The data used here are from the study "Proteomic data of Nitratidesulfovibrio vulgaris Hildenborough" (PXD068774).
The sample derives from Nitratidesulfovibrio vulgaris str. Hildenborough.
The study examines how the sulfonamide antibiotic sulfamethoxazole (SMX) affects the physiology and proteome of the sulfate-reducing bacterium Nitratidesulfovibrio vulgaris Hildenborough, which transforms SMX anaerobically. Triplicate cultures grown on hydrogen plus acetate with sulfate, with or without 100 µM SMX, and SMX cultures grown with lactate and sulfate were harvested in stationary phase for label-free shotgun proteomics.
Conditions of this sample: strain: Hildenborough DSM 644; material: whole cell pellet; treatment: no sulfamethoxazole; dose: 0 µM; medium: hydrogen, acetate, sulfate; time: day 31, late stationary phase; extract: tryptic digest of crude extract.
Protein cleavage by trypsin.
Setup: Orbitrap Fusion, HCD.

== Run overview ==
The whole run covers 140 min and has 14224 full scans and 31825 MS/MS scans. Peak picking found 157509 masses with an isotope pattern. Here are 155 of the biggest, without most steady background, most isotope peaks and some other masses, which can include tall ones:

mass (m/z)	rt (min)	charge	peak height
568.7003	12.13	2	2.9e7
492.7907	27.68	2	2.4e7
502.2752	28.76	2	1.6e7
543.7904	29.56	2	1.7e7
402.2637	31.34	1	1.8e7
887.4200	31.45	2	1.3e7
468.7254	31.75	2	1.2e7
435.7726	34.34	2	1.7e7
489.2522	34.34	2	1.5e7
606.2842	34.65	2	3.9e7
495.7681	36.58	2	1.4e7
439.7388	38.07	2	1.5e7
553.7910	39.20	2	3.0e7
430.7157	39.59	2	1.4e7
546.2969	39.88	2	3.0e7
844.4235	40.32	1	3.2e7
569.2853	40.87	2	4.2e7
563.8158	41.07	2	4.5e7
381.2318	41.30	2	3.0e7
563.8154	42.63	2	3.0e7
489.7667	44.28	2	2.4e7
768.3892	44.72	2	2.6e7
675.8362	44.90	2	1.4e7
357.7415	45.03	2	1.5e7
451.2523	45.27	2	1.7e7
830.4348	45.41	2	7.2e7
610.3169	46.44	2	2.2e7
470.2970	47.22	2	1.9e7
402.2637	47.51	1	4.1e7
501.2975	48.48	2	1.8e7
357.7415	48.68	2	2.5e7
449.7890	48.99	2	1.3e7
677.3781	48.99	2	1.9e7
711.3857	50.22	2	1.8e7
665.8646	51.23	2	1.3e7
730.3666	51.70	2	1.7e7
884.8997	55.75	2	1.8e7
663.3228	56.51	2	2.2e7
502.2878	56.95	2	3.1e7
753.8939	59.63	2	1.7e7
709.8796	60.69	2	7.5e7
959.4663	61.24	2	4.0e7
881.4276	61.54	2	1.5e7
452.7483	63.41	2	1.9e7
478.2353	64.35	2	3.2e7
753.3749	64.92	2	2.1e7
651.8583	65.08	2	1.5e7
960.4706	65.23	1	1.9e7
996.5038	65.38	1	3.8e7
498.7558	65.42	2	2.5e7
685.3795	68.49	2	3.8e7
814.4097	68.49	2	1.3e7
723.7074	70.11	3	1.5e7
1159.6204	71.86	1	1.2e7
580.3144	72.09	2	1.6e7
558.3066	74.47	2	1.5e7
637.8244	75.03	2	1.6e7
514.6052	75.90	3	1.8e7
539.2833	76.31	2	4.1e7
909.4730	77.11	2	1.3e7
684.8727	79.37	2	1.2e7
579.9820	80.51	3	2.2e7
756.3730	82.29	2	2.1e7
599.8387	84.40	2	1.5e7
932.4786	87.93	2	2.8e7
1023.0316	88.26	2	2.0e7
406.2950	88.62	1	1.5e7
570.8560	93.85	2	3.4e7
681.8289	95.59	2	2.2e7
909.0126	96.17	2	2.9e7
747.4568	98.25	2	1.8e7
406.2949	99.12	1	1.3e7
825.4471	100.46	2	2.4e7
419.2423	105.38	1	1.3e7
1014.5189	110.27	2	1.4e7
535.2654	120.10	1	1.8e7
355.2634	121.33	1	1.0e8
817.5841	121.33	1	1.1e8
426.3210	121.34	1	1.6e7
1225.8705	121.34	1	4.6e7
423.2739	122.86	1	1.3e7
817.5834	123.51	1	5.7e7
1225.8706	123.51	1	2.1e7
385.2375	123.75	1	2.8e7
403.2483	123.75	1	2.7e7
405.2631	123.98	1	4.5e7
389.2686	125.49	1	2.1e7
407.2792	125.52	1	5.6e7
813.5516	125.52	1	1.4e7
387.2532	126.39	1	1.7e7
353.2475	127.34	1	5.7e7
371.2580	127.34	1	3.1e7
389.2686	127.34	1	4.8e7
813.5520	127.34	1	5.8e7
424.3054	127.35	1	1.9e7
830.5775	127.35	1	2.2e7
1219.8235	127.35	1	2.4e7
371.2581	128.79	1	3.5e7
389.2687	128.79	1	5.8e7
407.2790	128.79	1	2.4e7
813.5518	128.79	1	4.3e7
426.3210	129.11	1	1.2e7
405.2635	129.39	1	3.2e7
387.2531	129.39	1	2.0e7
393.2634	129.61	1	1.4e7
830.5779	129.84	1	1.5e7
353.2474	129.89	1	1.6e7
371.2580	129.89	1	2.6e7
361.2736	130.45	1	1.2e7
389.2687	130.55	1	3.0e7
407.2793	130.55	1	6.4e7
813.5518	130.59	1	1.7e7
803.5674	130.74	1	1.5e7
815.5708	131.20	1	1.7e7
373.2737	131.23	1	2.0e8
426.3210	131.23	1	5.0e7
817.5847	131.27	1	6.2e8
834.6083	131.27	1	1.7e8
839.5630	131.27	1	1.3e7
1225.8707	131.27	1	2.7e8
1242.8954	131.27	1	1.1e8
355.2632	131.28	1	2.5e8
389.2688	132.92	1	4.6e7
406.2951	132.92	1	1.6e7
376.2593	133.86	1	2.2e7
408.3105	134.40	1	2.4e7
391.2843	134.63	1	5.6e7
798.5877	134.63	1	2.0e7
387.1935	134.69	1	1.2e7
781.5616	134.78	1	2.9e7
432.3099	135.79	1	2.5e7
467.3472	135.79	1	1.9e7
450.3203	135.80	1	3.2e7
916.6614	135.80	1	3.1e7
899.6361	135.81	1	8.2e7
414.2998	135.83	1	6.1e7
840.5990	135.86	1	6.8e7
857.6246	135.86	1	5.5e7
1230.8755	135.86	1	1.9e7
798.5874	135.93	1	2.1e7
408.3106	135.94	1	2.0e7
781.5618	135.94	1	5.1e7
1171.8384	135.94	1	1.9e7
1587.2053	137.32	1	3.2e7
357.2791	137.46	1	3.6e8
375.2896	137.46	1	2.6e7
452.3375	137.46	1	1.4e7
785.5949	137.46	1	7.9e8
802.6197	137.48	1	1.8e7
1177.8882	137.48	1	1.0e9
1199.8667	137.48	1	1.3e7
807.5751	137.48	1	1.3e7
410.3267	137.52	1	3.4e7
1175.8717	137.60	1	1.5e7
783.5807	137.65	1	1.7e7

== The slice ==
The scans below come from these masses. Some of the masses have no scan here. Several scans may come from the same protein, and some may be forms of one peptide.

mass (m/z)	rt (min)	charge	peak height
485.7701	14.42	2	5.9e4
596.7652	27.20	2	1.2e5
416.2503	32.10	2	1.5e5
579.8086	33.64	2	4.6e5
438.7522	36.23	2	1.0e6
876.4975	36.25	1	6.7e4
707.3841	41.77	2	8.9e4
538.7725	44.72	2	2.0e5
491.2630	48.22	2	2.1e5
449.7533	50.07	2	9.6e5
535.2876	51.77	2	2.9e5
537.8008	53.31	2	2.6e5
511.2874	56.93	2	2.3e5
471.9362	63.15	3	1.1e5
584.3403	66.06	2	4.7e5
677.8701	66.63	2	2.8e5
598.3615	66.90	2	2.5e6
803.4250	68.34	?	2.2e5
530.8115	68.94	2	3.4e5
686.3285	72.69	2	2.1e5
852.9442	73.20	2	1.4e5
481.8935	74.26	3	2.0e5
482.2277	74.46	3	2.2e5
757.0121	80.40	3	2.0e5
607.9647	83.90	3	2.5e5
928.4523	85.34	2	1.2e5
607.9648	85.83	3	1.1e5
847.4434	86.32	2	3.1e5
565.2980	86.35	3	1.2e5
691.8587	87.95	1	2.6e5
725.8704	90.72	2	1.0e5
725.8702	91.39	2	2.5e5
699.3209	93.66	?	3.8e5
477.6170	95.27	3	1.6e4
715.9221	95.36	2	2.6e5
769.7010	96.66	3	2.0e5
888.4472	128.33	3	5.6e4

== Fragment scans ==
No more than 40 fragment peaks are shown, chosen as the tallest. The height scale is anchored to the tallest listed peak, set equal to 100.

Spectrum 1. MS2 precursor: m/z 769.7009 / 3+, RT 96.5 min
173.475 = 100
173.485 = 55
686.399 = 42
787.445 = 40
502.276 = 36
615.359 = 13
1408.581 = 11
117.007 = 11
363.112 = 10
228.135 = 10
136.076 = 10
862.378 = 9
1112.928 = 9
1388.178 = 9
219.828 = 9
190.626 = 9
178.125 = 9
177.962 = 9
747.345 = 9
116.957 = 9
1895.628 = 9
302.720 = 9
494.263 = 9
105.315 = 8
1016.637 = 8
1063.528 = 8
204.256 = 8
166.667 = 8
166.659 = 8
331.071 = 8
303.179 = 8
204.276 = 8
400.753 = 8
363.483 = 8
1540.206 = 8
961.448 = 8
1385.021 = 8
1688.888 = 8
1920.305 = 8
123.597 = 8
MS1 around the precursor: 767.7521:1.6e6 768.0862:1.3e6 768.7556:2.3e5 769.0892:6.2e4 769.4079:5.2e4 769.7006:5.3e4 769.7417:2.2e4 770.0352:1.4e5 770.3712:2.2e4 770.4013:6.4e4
Best match: AFYEHVDVTDDDLTALAQQR [fairly confident]
Peak annotations:
| m/z | ion |
|---|---|
| 686.399 | y6 |
| 787.445 | y7 |
| 502.276 | y4 |
| 615.359 | y5 |
| 136.076 | imm. Y |
| 862.378 | b7 |
| 747.345 | b6 |
| 303.179 | y2 |
| 961.448 | b8 |

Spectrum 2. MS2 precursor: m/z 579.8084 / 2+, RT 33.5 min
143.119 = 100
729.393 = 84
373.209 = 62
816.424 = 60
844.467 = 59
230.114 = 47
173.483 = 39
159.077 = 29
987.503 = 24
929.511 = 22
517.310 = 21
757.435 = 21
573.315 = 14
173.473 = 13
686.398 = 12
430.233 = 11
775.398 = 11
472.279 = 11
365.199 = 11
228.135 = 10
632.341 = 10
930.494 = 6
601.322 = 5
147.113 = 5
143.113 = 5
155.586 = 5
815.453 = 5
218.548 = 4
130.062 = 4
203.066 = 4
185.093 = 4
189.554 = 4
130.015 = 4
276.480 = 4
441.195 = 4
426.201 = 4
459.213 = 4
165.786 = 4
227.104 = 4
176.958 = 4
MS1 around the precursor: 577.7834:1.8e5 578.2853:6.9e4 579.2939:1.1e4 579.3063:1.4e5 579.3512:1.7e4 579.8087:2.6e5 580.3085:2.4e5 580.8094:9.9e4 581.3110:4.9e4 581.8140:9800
Best match: TGALSPDLTQR [confident]
Peak annotations:
| m/z | ion |
|---|---|
| 729.393 | y6 |
| 816.424 | y7 |
| 230.114 | b3 |
| 159.077 | b2 |
| 929.511 | y8 |
| 517.310 | y4 |
| 430.233 | b5 |
| 365.199 | y6++ |
| 632.341 | y5 |
Looks chimeric with: SDISALNQGVR, 2+, precursor 580.31. Ions: b2 203.066, y5 573.315, y6 686.398, y7 757.435, y8 844.467

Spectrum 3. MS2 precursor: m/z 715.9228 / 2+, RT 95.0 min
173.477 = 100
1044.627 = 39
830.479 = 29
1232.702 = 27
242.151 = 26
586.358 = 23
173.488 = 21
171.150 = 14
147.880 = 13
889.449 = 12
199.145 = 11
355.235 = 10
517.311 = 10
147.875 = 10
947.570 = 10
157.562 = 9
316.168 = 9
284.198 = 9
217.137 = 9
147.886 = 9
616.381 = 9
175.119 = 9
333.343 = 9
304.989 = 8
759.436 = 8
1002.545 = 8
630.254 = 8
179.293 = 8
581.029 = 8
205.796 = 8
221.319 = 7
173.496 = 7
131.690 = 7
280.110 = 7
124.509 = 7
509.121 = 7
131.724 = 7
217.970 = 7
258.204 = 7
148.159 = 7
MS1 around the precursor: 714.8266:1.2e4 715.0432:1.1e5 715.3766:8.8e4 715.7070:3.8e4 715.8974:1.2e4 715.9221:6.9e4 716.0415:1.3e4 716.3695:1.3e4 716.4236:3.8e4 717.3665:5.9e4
Best match: VVTSPFALVGSVVR [fairly confident]
Peak annotations:
| m/z | ion |
|---|---|
| 1044.627 | y10 |
| 1232.702 | y12 |
| 171.150 | a2 |
| 199.145 | b2 |
| 517.311 | y5 |
| 947.570 | y9 |
| 316.168 | internal PFA |
| 284.198 | internal ALV |
| 616.381 | y6 |
| 175.119 | y1 |

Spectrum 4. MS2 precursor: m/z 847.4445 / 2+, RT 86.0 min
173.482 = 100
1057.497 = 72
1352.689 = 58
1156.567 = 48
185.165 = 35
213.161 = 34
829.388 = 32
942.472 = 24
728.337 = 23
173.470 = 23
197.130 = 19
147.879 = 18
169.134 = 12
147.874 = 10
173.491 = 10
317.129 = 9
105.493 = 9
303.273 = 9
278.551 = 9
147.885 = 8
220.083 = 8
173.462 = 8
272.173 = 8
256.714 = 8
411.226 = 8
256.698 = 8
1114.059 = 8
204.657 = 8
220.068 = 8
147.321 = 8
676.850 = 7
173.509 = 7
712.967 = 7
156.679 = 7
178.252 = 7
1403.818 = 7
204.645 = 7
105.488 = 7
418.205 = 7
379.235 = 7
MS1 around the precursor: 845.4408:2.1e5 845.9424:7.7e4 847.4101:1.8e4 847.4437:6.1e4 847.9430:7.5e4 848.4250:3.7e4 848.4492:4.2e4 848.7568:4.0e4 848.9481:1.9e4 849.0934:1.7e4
Best match: LVEPVVDITYFGEGR [confident]
Peak annotations:
| m/z | ion |
|---|---|
| 1057.497 | y9 |
| 1352.689 | y12 |
| 1156.567 | y10 |
| 185.165 | a2 |
| 213.161 | b2 |
| 829.388 | y7 |
| 942.472 | y8 |
| 728.337 | y6 |
| 197.130 | internal PV |
| 169.134 | internal PV-CO |
| 411.226 | internal PVVD |
| 676.850 | y12++ |
| 418.205 | y4 |

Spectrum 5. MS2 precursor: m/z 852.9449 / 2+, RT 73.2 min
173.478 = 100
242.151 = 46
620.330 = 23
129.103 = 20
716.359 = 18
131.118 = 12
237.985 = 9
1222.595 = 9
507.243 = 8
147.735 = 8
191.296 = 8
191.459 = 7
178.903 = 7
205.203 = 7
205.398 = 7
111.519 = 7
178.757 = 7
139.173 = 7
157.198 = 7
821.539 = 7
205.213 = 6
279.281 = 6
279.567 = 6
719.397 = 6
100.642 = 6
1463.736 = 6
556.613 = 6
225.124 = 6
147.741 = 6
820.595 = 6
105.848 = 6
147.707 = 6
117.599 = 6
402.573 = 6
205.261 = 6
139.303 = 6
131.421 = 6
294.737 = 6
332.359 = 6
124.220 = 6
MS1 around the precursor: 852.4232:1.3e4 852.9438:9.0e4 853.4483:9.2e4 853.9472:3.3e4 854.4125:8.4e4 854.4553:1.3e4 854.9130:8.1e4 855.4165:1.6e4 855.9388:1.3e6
Best match: LQLQTSEWVLSADSK [fairly confident]
Peak annotations:
| m/z | ion |
|---|---|
| 242.151 | b2 |
| 620.330 | y6 |
| 129.103 | y1-H2O |
| 1222.595 | y11 |
| 507.243 | y5 |
| 719.397 | y7 |
| 1463.736 | y13 |
| 225.124 | b2-NH3 |

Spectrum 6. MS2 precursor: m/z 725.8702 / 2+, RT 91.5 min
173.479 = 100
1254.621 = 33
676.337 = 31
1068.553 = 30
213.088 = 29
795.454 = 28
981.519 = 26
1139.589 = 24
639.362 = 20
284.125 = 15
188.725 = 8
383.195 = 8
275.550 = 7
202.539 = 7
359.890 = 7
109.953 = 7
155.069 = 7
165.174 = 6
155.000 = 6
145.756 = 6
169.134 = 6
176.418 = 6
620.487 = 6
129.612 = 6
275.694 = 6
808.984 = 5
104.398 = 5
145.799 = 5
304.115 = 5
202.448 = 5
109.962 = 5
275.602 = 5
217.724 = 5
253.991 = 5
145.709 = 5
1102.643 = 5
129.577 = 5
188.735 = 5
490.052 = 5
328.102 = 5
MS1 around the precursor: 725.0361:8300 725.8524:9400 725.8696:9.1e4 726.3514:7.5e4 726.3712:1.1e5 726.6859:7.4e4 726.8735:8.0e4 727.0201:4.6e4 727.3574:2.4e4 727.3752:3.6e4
Best match: VPDASGEGVLFGFR [confident]
Peak annotations:
| m/z | ion |
|---|---|
| 1254.621 | y12 |
| 676.337 | y13++ |
| 1068.553 | y10 |
| 213.088 | internal PD |
| 795.454 | y7 |
| 981.519 | y9 |
| 1139.589 | y11 |
| 639.362 | y5 |
| 284.125 | internal PDA |
| 383.195 | b4 |
| 169.134 | a2 |

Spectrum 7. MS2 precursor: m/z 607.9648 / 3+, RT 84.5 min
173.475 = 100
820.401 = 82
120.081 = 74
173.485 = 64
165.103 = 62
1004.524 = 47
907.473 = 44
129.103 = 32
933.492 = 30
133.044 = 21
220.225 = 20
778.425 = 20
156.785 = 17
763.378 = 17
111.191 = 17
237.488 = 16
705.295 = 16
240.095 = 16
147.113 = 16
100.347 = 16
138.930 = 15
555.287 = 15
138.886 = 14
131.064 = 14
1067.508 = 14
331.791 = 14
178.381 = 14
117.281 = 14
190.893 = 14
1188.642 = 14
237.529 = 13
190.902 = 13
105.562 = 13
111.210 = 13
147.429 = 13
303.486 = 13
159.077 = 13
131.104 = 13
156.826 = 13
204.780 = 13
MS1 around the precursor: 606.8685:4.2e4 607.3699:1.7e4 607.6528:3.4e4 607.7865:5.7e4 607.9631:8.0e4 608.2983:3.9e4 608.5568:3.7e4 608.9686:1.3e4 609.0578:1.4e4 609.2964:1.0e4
Best match: TGC(cam)DSLAIAIGTSHGAYK [fairly confident]
Peak annotations:
| m/z | ion |
|---|---|
| 820.401 | y8 |
| 1004.524 | y10 |
| 129.103 | y1-H2O |
| 933.492 | y9 |
| 133.044 | imm. C(cam) |
| 763.378 | y7 |
| 705.295 | b7 |
| 147.113 | y1 |
| 1188.642 | y12 |
| 159.077 | b2 |

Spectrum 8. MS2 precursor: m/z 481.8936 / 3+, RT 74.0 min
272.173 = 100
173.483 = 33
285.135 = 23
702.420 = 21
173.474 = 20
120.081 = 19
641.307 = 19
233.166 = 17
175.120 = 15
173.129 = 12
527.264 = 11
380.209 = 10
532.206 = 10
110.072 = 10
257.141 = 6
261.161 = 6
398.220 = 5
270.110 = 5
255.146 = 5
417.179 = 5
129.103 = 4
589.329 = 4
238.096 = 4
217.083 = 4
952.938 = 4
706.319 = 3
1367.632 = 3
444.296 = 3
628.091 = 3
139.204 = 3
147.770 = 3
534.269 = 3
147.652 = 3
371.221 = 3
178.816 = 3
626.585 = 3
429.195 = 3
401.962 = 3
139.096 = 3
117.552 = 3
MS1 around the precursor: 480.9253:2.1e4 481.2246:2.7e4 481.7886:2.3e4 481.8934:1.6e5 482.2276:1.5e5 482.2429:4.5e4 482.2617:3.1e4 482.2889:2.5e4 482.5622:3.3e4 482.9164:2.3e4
Best match: HFIENPGDFDPR [confident]
Peak annotations:
| m/z | ion |
|---|---|
| 272.173 | y2 |
| 285.135 | b2 |
| 120.081 | imm. F |
| 641.307 | b5 |
| 233.166 | internal FI-CO |
| 175.120 | y1 |
| 527.264 | b4 |
| 380.209 | b3-H2O |
| 532.206 | internal PGDFD |
| 110.072 | imm. H |
| 257.141 | a2 |
| 261.161 | internal FI |
| 398.220 | b3 |
| 270.110 | internal PGD |
| 255.146 | y2-NH3 |
| 417.179 | internal PGDF |
| 706.319 | y6 |
| 534.269 | y4 |

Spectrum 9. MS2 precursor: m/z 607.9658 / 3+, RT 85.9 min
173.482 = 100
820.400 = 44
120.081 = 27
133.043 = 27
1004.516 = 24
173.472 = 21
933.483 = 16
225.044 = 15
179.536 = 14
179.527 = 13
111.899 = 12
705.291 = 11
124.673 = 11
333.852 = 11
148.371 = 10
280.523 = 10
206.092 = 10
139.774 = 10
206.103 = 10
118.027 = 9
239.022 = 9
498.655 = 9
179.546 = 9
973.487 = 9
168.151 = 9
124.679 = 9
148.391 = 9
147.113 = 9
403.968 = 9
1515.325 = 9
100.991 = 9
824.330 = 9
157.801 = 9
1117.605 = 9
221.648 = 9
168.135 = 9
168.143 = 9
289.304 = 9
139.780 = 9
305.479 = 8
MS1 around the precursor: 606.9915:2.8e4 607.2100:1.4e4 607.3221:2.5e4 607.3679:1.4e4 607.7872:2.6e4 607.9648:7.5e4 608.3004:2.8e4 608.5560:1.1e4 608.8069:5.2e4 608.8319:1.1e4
Same precursor as scan 7. Recurring here: that scan's b7, y1, y8, y9 and y10.
Best match: TGC(cam)DSLAIAIGTSHGAYK [fairly confident]
Peak annotations:
| m/z | ion |
|---|---|
| 820.400 | y8 |
| 133.043 | imm. C(cam) |
| 1004.516 | y10 |
| 933.483 | y9 |
| 705.291 | b7 |
| 147.113 | y1 |
| 1117.605 | y11 |

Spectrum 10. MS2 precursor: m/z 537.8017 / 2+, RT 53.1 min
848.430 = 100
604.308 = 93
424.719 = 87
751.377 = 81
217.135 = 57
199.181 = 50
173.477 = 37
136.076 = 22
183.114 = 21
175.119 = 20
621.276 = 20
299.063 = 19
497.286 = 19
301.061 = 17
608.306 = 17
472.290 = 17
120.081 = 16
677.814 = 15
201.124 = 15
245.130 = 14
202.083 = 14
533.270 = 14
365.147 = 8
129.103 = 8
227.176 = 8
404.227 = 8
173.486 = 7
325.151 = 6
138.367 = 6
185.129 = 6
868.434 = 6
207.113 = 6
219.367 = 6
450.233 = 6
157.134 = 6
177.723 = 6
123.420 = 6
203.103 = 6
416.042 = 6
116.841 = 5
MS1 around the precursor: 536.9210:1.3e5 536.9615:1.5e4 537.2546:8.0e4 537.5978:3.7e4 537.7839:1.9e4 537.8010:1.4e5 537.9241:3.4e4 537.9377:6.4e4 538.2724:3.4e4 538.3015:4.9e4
Best match: LLPFAETQR [confident]
Peak annotations:
| m/z | ion |
|---|---|
| 848.430 | y7 |
| 604.308 | y5 |
| 424.719 | y7++ |
| 751.377 | y6 |
| 217.135 | internal PF-CO |
| 199.181 | a2 |
| 175.119 | y1 |
| 120.081 | imm. F |
| 245.130 | internal PF |
| 533.270 | y4 |
| 227.176 | b2 |
| 404.227 | y3 |

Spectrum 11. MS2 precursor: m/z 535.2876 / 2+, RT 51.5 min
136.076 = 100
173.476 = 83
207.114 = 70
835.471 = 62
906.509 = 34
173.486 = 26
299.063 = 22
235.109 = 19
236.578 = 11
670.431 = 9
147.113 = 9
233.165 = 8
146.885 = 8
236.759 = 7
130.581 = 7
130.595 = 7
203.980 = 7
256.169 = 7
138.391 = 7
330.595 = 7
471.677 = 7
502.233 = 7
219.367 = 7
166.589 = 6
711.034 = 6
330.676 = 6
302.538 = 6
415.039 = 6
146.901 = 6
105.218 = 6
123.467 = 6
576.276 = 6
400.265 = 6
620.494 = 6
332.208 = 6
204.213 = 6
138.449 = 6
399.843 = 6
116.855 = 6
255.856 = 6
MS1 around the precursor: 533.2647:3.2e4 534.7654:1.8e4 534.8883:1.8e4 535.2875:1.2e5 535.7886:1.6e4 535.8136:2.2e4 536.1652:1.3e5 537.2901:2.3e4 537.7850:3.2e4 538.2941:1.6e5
Best match: YAGQNYIIK [fairly confident]
Peak annotations:
| m/z | ion |
|---|---|
| 136.076 | imm. Y |
| 207.114 | a2 |
| 835.471 | y7 |
| 906.509 | y8 |
| 235.109 | b2 |
| 147.113 | y1 |

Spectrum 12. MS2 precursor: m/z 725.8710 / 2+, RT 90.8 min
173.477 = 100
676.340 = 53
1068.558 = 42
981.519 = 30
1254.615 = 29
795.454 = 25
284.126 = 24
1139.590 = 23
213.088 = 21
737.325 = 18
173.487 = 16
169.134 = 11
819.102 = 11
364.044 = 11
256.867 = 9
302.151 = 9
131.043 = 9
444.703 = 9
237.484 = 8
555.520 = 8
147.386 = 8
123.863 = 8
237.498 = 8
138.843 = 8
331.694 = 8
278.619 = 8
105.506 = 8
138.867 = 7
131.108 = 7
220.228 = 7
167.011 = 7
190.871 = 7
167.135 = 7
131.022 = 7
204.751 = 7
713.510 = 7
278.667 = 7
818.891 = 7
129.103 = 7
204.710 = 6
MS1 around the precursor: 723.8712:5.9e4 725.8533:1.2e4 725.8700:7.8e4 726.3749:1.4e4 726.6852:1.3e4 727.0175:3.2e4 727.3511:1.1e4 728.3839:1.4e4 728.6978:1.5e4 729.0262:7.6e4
Same precursor as scan 6. The peaks in common include scan 6's y7, y9, y10, y11, y12 and y13++.
Best match: VPDASGEGVLFGFR [fairly confident]
Peak annotations:
| m/z | ion |
|---|---|
| 676.340 | y13++ |
| 1068.558 | y10 |
| 981.519 | y9 |
| 1254.615 | y12 |
| 795.454 | y7 |
| 284.126 | internal PDA |
| 1139.590 | y11 |
| 169.134 | a2 |

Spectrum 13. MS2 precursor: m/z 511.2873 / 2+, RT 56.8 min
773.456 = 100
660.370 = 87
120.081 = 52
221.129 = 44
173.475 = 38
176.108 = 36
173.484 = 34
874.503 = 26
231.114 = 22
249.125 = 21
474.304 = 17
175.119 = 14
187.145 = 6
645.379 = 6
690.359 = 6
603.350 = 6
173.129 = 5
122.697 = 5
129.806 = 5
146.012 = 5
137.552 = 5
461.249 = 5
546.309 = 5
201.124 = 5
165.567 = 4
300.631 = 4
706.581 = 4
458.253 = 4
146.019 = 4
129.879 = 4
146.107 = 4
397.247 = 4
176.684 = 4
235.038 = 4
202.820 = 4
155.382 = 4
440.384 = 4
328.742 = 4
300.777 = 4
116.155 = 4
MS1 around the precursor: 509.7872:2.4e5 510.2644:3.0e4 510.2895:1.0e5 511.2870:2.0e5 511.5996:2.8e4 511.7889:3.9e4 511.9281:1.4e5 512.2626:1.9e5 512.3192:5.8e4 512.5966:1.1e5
Best match: FTLGEVTVR [confident]
Peak annotations:
| m/z | ion |
|---|---|
| 773.456 | y7 |
| 660.370 | y6 |
| 120.081 | imm. F |
| 221.129 | a2 |
| 874.503 | y8 |
| 231.114 | b2-H2O |
| 249.125 | b2 |
| 474.304 | y4 |
| 175.119 | y1 |
| 603.350 | y5 |
| 173.129 | internal VT-CO |
| 201.124 | internal VT |

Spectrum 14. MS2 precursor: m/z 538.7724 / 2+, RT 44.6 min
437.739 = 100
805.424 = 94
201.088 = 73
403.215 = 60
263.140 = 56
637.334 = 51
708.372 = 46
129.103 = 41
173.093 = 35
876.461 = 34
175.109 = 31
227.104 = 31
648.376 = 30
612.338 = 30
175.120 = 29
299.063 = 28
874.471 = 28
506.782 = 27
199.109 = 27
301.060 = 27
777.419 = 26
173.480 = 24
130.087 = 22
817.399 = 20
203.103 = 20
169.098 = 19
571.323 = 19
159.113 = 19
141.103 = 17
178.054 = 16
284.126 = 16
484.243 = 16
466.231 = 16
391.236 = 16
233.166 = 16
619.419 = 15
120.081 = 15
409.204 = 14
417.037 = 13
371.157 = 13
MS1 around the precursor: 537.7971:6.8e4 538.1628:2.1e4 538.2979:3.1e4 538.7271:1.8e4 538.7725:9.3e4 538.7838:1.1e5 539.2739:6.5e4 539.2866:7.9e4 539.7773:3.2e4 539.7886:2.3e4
Best match: AEAPASLFDR [confident]
Peak annotations:
| m/z | ion |
|---|---|
| 805.424 | y7 |
| 201.088 | b2 |
| 403.215 | y7++ |
| 637.334 | y5 |
| 708.372 | y6 |
| 173.093 | a2 |
| 876.461 | y8 |
| 175.120 | y1 |
| 120.081 | imm. F |

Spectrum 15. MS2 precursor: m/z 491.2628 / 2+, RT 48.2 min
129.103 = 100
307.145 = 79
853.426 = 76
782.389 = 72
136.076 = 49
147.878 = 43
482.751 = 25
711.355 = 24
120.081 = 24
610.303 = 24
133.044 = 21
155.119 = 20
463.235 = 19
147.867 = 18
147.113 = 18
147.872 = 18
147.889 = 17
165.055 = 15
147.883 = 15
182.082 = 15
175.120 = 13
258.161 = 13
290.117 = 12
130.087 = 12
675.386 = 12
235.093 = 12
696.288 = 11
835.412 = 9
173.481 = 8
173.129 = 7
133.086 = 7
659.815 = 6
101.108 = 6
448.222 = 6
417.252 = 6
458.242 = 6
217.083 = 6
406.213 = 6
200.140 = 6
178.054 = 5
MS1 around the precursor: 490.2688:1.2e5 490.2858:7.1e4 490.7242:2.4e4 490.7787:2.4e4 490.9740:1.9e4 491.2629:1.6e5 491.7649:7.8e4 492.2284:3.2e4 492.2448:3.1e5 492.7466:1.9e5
Best match: KAATFGVC(cam)K [confident]
Peak annotations:
| m/z | ion |
|---|---|
| 129.103 | y1-H2O |
| 307.145 | y2 |
| 853.426 | y8 |
| 782.389 | y7 |
| 482.751 | parent-NH3++ |
| 711.355 | y6 |
| 120.081 | imm. F |
| 610.303 | y5 |
| 133.044 | imm. C(cam) |
| 463.235 | y4 |
| 147.113 | y1 |
| 290.117 | y2-NH3 |
| 130.087 | y1-NH3 |
| 675.386 | b7 |
| 835.412 | b8 |
| 101.108 | a1 |
| 406.213 | y3 |
| 200.140 | b2 |

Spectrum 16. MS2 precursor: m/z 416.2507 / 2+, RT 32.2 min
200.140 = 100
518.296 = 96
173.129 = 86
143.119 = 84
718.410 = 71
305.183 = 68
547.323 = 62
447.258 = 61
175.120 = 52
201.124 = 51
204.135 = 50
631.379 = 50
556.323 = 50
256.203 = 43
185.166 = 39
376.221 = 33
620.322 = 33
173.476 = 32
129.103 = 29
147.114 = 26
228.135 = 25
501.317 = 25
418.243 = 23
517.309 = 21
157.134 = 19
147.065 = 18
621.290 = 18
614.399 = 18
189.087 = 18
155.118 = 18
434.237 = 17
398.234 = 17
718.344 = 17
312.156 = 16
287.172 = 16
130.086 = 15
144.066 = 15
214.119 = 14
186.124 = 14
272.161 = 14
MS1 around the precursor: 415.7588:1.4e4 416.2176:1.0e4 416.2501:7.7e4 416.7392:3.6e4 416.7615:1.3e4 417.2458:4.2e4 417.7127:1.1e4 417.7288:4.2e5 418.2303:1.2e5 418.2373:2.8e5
Best match: LSLAAATGK [confident]
Peak annotations:
| m/z | ion |
|---|---|
| 518.296 | y6 |
| 173.129 | a2 |
| 718.410 | y8 |
| 305.183 | y3 |
| 447.258 | y5 |
| 201.124 | b2 |
| 204.135 | y2 |
| 631.379 | y7 |
| 376.221 | y4 |
| 129.103 | y1-H2O |
| 147.114 | y1 |
| 287.172 | y3-H2O |
| 130.086 | y1-NH3 |
| 214.119 | internal AAA |
| 186.124 | y2-H2O |
| 272.161 | internal SLA |

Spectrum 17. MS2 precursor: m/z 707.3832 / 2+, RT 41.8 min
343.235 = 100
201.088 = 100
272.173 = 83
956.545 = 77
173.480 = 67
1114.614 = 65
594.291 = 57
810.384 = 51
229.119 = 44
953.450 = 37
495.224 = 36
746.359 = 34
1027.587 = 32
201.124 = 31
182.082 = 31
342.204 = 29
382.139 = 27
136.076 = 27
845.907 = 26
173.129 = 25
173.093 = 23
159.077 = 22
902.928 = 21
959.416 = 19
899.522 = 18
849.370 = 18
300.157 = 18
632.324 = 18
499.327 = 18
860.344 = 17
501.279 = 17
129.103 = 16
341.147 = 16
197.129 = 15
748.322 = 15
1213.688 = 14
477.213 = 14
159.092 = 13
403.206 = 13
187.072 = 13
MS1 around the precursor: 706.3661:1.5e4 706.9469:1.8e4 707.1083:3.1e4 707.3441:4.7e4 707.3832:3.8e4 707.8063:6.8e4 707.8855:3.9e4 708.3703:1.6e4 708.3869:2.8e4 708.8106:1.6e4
Best match: AEVSAGGTLEGVPVK [confident]
Peak annotations:
| m/z | ion |
|---|---|
| 343.235 | y3 |
| 201.088 | b2 |
| 956.545 | y10 |
| 1114.614 | y12 |
| 1027.587 | y11 |
| 173.093 | a2 |
| 899.522 | y9 |
| 300.157 | b3 |
| 499.327 | y5 |
| 129.103 | y1-H2O |
| 1213.688 | y13 |

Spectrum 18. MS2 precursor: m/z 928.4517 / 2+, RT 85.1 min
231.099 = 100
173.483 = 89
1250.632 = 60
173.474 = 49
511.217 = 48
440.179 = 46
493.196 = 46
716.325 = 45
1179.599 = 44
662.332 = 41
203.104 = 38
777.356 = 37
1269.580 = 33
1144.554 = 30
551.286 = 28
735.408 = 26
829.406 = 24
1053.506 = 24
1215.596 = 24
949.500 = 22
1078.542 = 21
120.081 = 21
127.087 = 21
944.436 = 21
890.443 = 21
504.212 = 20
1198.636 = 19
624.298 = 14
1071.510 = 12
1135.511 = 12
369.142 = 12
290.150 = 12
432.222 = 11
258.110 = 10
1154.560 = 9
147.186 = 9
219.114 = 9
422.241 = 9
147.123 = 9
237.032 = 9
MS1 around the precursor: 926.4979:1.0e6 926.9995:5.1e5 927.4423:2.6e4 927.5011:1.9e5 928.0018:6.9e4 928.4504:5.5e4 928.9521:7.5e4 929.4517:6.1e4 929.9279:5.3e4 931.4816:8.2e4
Best match: TEFDIATEDVALEQFK [confident]
Peak annotations:
| m/z | ion |
|---|---|
| 231.099 | b2 |
| 1250.632 | y11 |
| 493.196 | b4 |
| 1179.599 | y10 |
| 203.104 | a2 |
| 551.286 | y4 |
| 735.408 | y6 |
| 949.500 | y8 |
| 1078.542 | y9 |
| 120.081 | imm. F |
| 422.241 | y3 |

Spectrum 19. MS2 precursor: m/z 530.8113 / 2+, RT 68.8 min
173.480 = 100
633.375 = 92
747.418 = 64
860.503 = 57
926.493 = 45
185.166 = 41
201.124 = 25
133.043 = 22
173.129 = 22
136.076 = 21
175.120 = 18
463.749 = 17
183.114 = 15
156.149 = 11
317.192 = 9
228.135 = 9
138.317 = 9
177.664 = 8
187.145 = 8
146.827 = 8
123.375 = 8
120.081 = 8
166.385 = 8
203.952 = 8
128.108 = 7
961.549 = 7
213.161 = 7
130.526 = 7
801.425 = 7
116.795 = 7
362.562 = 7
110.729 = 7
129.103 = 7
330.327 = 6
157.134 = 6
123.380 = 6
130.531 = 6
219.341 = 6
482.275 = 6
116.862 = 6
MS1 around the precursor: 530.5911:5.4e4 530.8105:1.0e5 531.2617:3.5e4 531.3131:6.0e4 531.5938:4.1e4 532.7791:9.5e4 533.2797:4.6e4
Best match: VTINPFTLR [confident]
Peak annotations:
| m/z | ion |
|---|---|
| 633.375 | y5 |
| 747.418 | y6 |
| 860.503 | y7 |
| 201.124 | b2 |
| 173.129 | a2 |
| 175.120 | y1 |
| 183.114 | b2-H2O |
| 317.192 | y5++ |
| 228.135 | internal IN |
| 120.081 | imm. F |
| 961.549 | y8 |

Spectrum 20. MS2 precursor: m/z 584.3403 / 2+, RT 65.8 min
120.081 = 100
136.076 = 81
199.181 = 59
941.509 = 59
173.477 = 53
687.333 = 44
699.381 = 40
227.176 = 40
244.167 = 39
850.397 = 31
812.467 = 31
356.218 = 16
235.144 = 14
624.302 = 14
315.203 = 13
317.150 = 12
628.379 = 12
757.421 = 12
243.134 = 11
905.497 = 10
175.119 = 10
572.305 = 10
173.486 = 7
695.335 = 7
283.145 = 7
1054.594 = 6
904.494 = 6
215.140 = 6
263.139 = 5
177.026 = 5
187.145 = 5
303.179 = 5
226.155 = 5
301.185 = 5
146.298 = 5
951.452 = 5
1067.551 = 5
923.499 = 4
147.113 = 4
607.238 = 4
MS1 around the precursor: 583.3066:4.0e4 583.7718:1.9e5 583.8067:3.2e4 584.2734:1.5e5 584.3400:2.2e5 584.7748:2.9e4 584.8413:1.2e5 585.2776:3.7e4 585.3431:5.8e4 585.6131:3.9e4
Best match: LLEIDPALGAR [confident]
Peak annotations:
| m/z | ion |
|---|---|
| 199.181 | a2 |
| 941.509 | y9 |
| 699.381 | y7 |
| 227.176 | b2 |
| 812.467 | y8 |
| 356.218 | b3 |
| 175.119 | y1 |
| 1054.594 | y10 |
| 303.179 | y3 |
| 923.499 | y9-H2O |

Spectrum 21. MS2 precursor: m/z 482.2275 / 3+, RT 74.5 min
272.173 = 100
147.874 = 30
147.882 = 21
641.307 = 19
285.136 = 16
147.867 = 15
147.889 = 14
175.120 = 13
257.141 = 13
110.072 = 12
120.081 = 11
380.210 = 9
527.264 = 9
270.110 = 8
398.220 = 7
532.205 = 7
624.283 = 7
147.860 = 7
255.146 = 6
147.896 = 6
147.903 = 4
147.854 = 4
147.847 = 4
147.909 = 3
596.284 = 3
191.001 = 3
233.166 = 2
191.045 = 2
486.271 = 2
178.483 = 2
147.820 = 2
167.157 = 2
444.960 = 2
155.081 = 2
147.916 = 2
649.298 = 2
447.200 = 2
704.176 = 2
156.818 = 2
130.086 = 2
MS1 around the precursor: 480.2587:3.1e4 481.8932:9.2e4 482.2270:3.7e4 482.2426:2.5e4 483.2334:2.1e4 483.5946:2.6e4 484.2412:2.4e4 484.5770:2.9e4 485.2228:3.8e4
Best match: HFIENPGDFDPR isolated at M+1 [confident]
Peak annotations:
| m/z | ion |
|---|---|
| 272.173 | y2 |
| 641.307 | b5 |
| 285.136 | b2 |
| 175.120 | y1 |
| 257.141 | a2 |
| 110.072 | imm. H |
| 120.081 | imm. F |
| 380.210 | b3-H2O |
| 527.264 | b4 |
| 270.110 | internal PGD |
| 398.220 | b3 |
| 532.205 | internal PGDFD |
| 624.283 | b5-NH3 |
| 255.146 | y2-NH3 |
| 155.081 | internal PG |
| 649.298 | y5 |
| 447.200 | b8-NH3++ |

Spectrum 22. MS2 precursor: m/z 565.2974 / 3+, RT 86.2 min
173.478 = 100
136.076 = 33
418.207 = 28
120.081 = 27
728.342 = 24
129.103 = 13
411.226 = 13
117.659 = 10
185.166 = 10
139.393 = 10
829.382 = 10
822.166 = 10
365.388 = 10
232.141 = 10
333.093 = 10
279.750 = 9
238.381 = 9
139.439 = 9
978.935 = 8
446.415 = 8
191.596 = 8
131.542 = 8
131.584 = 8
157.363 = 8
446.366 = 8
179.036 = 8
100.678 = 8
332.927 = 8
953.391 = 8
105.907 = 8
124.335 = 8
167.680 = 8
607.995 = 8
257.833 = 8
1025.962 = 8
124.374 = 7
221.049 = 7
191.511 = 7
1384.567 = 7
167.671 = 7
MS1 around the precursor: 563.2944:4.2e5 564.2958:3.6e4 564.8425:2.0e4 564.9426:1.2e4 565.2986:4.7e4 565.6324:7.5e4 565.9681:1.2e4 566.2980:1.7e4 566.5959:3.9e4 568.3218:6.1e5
The same neutral mass as scan 4, in a different charge state and at about the same time. The peaks in common include scan 4's y4, y6 and y7.
Best match: LVEPVVDITYFGEGR [fairly confident]
Peak annotations:
| m/z | ion |
|---|---|
| 136.076 | imm. Y |
| 418.207 | y4 |
| 120.081 | imm. F |
| 728.342 | y6 |
| 411.226 | internal PVVD |
| 185.166 | a2 |
| 829.382 | y7 |
| 232.141 | y2 |

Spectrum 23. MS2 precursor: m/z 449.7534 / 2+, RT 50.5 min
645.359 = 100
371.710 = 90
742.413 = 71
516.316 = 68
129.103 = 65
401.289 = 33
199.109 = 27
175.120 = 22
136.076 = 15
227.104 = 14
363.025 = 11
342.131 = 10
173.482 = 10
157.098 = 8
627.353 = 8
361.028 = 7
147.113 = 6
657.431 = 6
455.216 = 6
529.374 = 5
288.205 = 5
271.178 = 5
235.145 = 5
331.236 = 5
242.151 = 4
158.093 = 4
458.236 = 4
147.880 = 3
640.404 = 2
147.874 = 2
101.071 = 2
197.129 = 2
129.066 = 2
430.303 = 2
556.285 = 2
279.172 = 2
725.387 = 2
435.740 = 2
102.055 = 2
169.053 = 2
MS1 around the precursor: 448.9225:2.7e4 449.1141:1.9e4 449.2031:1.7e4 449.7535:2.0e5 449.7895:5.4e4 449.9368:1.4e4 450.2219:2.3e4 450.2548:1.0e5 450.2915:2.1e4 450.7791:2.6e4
Best match: GVPEDLLR [confident]
Peak annotations:
| m/z | ion |
|---|---|
| 645.359 | y5 |
| 371.710 | y6++ |
| 742.413 | y6 |
| 516.316 | y4 |
| 129.103 | a2 |
| 401.289 | y3 |
| 199.109 | internal PE-CO |
| 175.120 | y1 |
| 227.104 | internal PE |
| 342.131 | internal PED |
| 157.098 | b2 |
| 627.353 | y5-H2O |
| 455.216 | internal PEDL |
| 288.205 | y2 |
| 271.178 | y2-NH3 |
| 158.093 | y1-NH3 |
| 197.129 | internal VP |
| 725.387 | y6-NH3 |
| 102.055 | imm. E |

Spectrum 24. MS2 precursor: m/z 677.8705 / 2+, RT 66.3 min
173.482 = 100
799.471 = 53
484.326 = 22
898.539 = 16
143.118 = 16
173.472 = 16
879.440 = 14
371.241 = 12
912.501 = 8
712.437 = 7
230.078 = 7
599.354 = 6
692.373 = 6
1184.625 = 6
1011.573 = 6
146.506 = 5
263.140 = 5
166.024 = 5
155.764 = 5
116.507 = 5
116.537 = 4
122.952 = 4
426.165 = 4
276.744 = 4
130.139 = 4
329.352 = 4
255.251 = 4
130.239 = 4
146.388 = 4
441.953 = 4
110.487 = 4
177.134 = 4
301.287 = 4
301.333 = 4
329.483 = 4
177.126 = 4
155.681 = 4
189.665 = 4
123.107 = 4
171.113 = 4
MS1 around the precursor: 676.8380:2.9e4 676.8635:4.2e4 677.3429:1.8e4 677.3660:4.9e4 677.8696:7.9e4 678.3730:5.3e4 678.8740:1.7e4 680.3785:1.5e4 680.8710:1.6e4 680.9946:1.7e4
Best match: GLDGNVSIDLPVR [confident]
Peak annotations:
| m/z | ion |
|---|---|
| 799.471 | y7 |
| 484.326 | y4 |
| 898.539 | y8 |
| 143.118 | a2 |
| 371.241 | y3 |
| 712.437 | y6 |
| 599.354 | y5 |
| 1184.625 | y11 |
| 171.113 | b2 |

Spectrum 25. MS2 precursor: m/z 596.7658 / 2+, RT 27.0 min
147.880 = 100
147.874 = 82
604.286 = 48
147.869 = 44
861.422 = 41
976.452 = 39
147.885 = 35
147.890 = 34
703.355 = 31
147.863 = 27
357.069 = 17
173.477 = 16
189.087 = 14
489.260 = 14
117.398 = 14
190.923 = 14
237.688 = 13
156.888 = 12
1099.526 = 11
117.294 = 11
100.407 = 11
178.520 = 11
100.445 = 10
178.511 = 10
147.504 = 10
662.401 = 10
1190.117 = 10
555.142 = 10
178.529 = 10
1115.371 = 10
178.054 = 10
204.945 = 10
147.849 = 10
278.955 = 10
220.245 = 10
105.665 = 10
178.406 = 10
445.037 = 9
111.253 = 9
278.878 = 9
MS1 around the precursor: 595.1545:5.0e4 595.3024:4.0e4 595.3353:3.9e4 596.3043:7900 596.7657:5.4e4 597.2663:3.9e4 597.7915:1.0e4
Best match: DTDGTVDWQR [confident]
Peak annotations:
| m/z | ion |
|---|---|
| 604.286 | y4 |
| 861.422 | y7 |
| 976.452 | y8 |
| 703.355 | y5 |
| 189.087 | a2 |
| 489.260 | y3 |

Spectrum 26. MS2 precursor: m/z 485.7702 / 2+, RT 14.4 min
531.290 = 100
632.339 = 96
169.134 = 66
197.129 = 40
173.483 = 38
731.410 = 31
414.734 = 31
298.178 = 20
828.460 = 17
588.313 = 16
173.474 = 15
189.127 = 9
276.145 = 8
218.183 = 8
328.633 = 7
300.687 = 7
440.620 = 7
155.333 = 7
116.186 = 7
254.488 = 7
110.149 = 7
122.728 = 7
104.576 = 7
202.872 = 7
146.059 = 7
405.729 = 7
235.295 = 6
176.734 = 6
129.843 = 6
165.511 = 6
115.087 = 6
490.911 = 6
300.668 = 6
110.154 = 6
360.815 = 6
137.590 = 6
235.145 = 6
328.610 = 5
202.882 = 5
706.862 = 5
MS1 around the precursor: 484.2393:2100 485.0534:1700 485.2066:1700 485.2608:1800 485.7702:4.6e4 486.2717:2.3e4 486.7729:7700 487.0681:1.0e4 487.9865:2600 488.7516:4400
Best match: AAPVTPATSR [fairly confident]
Peak annotations:
| m/z | ion |
|---|---|
| 531.290 | y5 |
| 632.339 | y6 |
| 169.134 | internal PV-CO |
| 197.129 | internal PV |
| 731.410 | y7 |
| 414.734 | y8++ |
| 298.178 | internal PVT |
| 828.460 | y8 |
| 405.729 | y8-H2O++ |
| 115.087 | a2 |

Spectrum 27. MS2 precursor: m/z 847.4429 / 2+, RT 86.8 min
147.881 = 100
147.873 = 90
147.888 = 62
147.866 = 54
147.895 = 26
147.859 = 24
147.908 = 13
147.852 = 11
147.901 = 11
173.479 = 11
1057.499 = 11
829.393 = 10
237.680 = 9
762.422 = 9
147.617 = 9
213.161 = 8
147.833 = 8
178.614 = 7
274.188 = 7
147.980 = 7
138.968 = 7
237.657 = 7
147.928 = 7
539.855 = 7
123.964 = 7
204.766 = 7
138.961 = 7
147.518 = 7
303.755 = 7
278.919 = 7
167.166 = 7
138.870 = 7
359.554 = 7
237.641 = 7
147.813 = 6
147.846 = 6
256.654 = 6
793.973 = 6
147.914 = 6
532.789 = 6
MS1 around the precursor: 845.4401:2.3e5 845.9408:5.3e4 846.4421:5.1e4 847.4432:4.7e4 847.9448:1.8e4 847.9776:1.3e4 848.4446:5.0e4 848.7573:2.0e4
Same precursor as scan 4. The peaks in common include scan 4's b2, y7 and y9.
Best match: LVEPVVDITYFGEGR [tentative]
Peak annotations:
| m/z | ion |
|---|---|
| 1057.499 | y9 |
| 829.393 | y7 |
| 213.161 | b2 |

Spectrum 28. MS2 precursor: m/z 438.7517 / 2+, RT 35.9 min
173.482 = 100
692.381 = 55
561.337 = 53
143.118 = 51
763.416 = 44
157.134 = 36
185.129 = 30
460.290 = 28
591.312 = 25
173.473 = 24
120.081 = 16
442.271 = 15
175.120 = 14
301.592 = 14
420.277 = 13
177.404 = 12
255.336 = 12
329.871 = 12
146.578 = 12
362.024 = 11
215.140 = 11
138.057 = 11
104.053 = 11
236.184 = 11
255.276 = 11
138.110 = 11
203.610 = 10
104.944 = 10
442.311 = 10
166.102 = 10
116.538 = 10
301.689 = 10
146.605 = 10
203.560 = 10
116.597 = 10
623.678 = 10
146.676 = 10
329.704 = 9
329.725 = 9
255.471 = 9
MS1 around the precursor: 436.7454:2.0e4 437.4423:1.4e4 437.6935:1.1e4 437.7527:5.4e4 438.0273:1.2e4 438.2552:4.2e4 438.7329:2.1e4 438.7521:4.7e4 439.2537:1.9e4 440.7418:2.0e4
Best match: LAMTATIR [confident]
Peak annotations:
| m/z | ion |
|---|---|
| 692.381 | y6 |
| 561.337 | y5 |
| 763.416 | y7 |
| 157.134 | a2 |
| 185.129 | b2 |
| 460.290 | y4 |
| 175.120 | y1 |
| 104.053 | imm. M |

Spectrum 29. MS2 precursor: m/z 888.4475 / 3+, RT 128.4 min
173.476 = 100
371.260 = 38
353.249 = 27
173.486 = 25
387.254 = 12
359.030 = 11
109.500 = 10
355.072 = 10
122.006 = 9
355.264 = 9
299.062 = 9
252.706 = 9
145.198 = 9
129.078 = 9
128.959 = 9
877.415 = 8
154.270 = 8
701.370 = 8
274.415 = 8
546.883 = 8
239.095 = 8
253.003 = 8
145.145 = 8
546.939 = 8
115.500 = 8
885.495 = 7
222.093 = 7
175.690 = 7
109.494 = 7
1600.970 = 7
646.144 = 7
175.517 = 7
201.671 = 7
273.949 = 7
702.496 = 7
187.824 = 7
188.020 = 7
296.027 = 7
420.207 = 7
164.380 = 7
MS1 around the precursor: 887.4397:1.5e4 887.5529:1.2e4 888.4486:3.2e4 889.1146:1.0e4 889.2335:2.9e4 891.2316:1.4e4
Best match: unknown

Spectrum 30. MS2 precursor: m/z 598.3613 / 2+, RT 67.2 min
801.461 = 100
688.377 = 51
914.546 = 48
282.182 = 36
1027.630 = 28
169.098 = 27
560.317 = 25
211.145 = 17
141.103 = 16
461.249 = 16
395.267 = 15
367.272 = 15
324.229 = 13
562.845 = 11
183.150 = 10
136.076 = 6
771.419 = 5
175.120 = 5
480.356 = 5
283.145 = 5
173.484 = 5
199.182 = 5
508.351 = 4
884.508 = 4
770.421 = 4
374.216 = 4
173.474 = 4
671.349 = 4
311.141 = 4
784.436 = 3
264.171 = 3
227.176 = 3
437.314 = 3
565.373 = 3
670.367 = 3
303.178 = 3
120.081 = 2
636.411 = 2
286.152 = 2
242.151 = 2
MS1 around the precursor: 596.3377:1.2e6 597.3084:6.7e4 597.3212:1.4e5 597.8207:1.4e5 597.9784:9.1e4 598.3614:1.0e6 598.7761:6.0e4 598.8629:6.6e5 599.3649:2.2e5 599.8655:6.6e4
Best match: APLILQVSAGAR [confident]
Peak annotations:
| m/z | ion |
|---|---|
| 801.461 | y8 |
| 688.377 | y7 |
| 914.546 | y9 |
| 282.182 | b3 |
| 1027.630 | y10 |
| 169.098 | b2 |
| 560.317 | y6 |
| 211.145 | internal PL |
| 141.103 | a2 |
| 461.249 | y5 |
| 395.267 | b4 |
| 367.272 | a4 |
| 324.229 | internal PLI |
| 562.845 | y11++ |
| 183.150 | internal PL-CO |
| 175.120 | y1 |
| 480.356 | a5 |
| 199.182 | internal LI-CO |
| 508.351 | b5 |
| 374.216 | y4 |
| 671.349 | y7-NH3 |
| 784.436 | y8-NH3 |
| 264.171 | b3-H2O |
| 227.176 | internal LI |
| 437.314 | internal PLIL |
| 565.373 | internal PLILQ |
| 670.367 | y7-H2O |
| 303.178 | y3 |
| 636.411 | b6 |
| 286.152 | y3-NH3 |
| 242.151 | internal LQ |

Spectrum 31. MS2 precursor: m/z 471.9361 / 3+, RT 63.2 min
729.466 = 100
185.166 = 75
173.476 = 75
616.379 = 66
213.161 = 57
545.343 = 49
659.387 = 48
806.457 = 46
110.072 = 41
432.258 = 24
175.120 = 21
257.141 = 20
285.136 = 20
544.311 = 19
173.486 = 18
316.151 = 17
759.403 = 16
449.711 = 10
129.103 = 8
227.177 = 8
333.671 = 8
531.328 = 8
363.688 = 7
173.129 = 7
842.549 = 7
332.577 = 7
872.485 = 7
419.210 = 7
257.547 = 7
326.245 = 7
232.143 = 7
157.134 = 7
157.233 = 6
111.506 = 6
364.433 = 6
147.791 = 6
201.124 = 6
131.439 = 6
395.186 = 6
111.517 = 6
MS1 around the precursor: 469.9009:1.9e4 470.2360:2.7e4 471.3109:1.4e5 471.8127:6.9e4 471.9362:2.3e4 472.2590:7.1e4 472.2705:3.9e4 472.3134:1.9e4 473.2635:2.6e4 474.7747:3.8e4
Best match: LSDILLNTPDGKK [fairly confident]
Peak annotations:
| m/z | ion |
|---|---|
| 544.311 | y5 |
| 316.151 | b3 |
| 759.403 | y7 |
| 129.103 | y1-H2O |
| 173.129 | a2 |
| 872.485 | y8 |
| 201.124 | b2 |
Looks chimeric with: VLIAITGVR, 2+, precursor 471.31. Ions: y1 175.120, b2 213.161, b3 326.245, y4 432.258, y5 545.343, y6 616.379, y7 729.466, y8 842.549

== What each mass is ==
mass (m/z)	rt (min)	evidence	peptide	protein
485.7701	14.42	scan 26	AAPVTPATSR	DUF748 domain-containing protein (Q72DG8)
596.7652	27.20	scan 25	DTDGTVDWQR	DUF748 domain-containing protein (Q72DG8)
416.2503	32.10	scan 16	LSLAAATGK	DUF748 domain-containing protein (Q72DG8)
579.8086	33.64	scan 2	TGALSPDLTQR	DUF748 domain-containing protein (Q72DG8)
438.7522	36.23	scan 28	LAMTATIR	fba
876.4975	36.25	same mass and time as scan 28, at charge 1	LAMTATIR	fba
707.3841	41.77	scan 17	AEVSAGGTLEGVPVK	DUF748 domain-containing protein (Q72DG8)
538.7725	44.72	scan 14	AEAPASLFDR	DUF748 domain-containing protein (Q72DG8)
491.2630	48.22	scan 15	KAATFGVC(cam)K	fba
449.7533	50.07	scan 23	GVPEDLLR	fba
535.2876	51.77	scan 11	YAGQNYIIK	fba
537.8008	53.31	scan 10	LLPFAETQR	DUF748 domain-containing protein (Q72DG8)
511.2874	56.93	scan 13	FTLGEVTVR	DUF748 domain-containing protein (Q72DG8)
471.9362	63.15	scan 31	LSDILLNTPDGKK	DUF748 domain-containing protein (Q72DG8)
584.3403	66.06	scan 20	LLEIDPALGAR	DUF748 domain-containing protein (Q72DG8)
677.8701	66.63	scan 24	GLDGNVSIDLPVR	DUF748 domain-containing protein (Q72DG8)
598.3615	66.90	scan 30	APLILQVSAGAR	fba
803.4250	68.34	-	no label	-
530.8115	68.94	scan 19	VTINPFTLR	DUF748 domain-containing protein (Q72DG8)
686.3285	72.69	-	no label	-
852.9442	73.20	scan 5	LQLQTSEWVLSADSK	DUF748 domain-containing protein (Q72DG8)
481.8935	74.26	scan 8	HFIENPGDFDPR	fba
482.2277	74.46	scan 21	HFIENPGDFDPR isolated at M+1	fba
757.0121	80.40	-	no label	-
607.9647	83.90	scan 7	TGC(cam)DSLAIAIGTSHGAYK	fba
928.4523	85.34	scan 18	TEFDIATEDVALEQFK	DUF748 domain-containing protein (Q72DG8)
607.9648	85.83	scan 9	TGC(cam)DSLAIAIGTSHGAYK	fba
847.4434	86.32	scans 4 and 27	LVEPVVDITYFGEGR	DUF748 domain-containing protein (Q72DG8)
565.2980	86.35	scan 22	LVEPVVDITYFGEGR	DUF748 domain-containing protein (Q72DG8)
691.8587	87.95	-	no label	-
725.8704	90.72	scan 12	VPDASGEGVLFGFR	DUF748 domain-containing protein (Q72DG8)
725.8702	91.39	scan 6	VPDASGEGVLFGFR	DUF748 domain-containing protein (Q72DG8)
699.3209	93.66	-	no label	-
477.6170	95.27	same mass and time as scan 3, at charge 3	VVTSPFALVGSVVR	DUF748 domain-containing protein (Q72DG8)
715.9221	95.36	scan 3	VVTSPFALVGSVVR	DUF748 domain-containing protein (Q72DG8)
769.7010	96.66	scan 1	AFYEHVDVTDDDLTALAQQR	DUF748 domain-containing protein (Q72DG8)
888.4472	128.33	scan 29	no label	-

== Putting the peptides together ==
- Scans 1, 2, 3, 4, 5, 6, 10, 12, 13, 14, 16, 17, 18, 19, 20, 22, 24, 25, 26 and 31: 18 peptides of DUF748 domain-containing protein (DVU_0961, Q72DG8). These scans cover residues 75-83, 91-104, 127-141, 230-254, 296-308, 346-355, 364-373, 720-730, 955-973, 1010-1024, 1073-1087, 1118-1130, 1155-1168, 1298-1317 and 1325-1344 of its 1354 residues. Scan 27 may belong here too.
- Scans 7, 8, 9, 11, 15, 21, 23, 28 and 30: 7 peptides of fructose-bisphosphate aldolase (fba, Q72A54). These scans cover residues 43-54, 56-64, 165-182, 234-250, 259-266 and 268-279 of its 307 residues.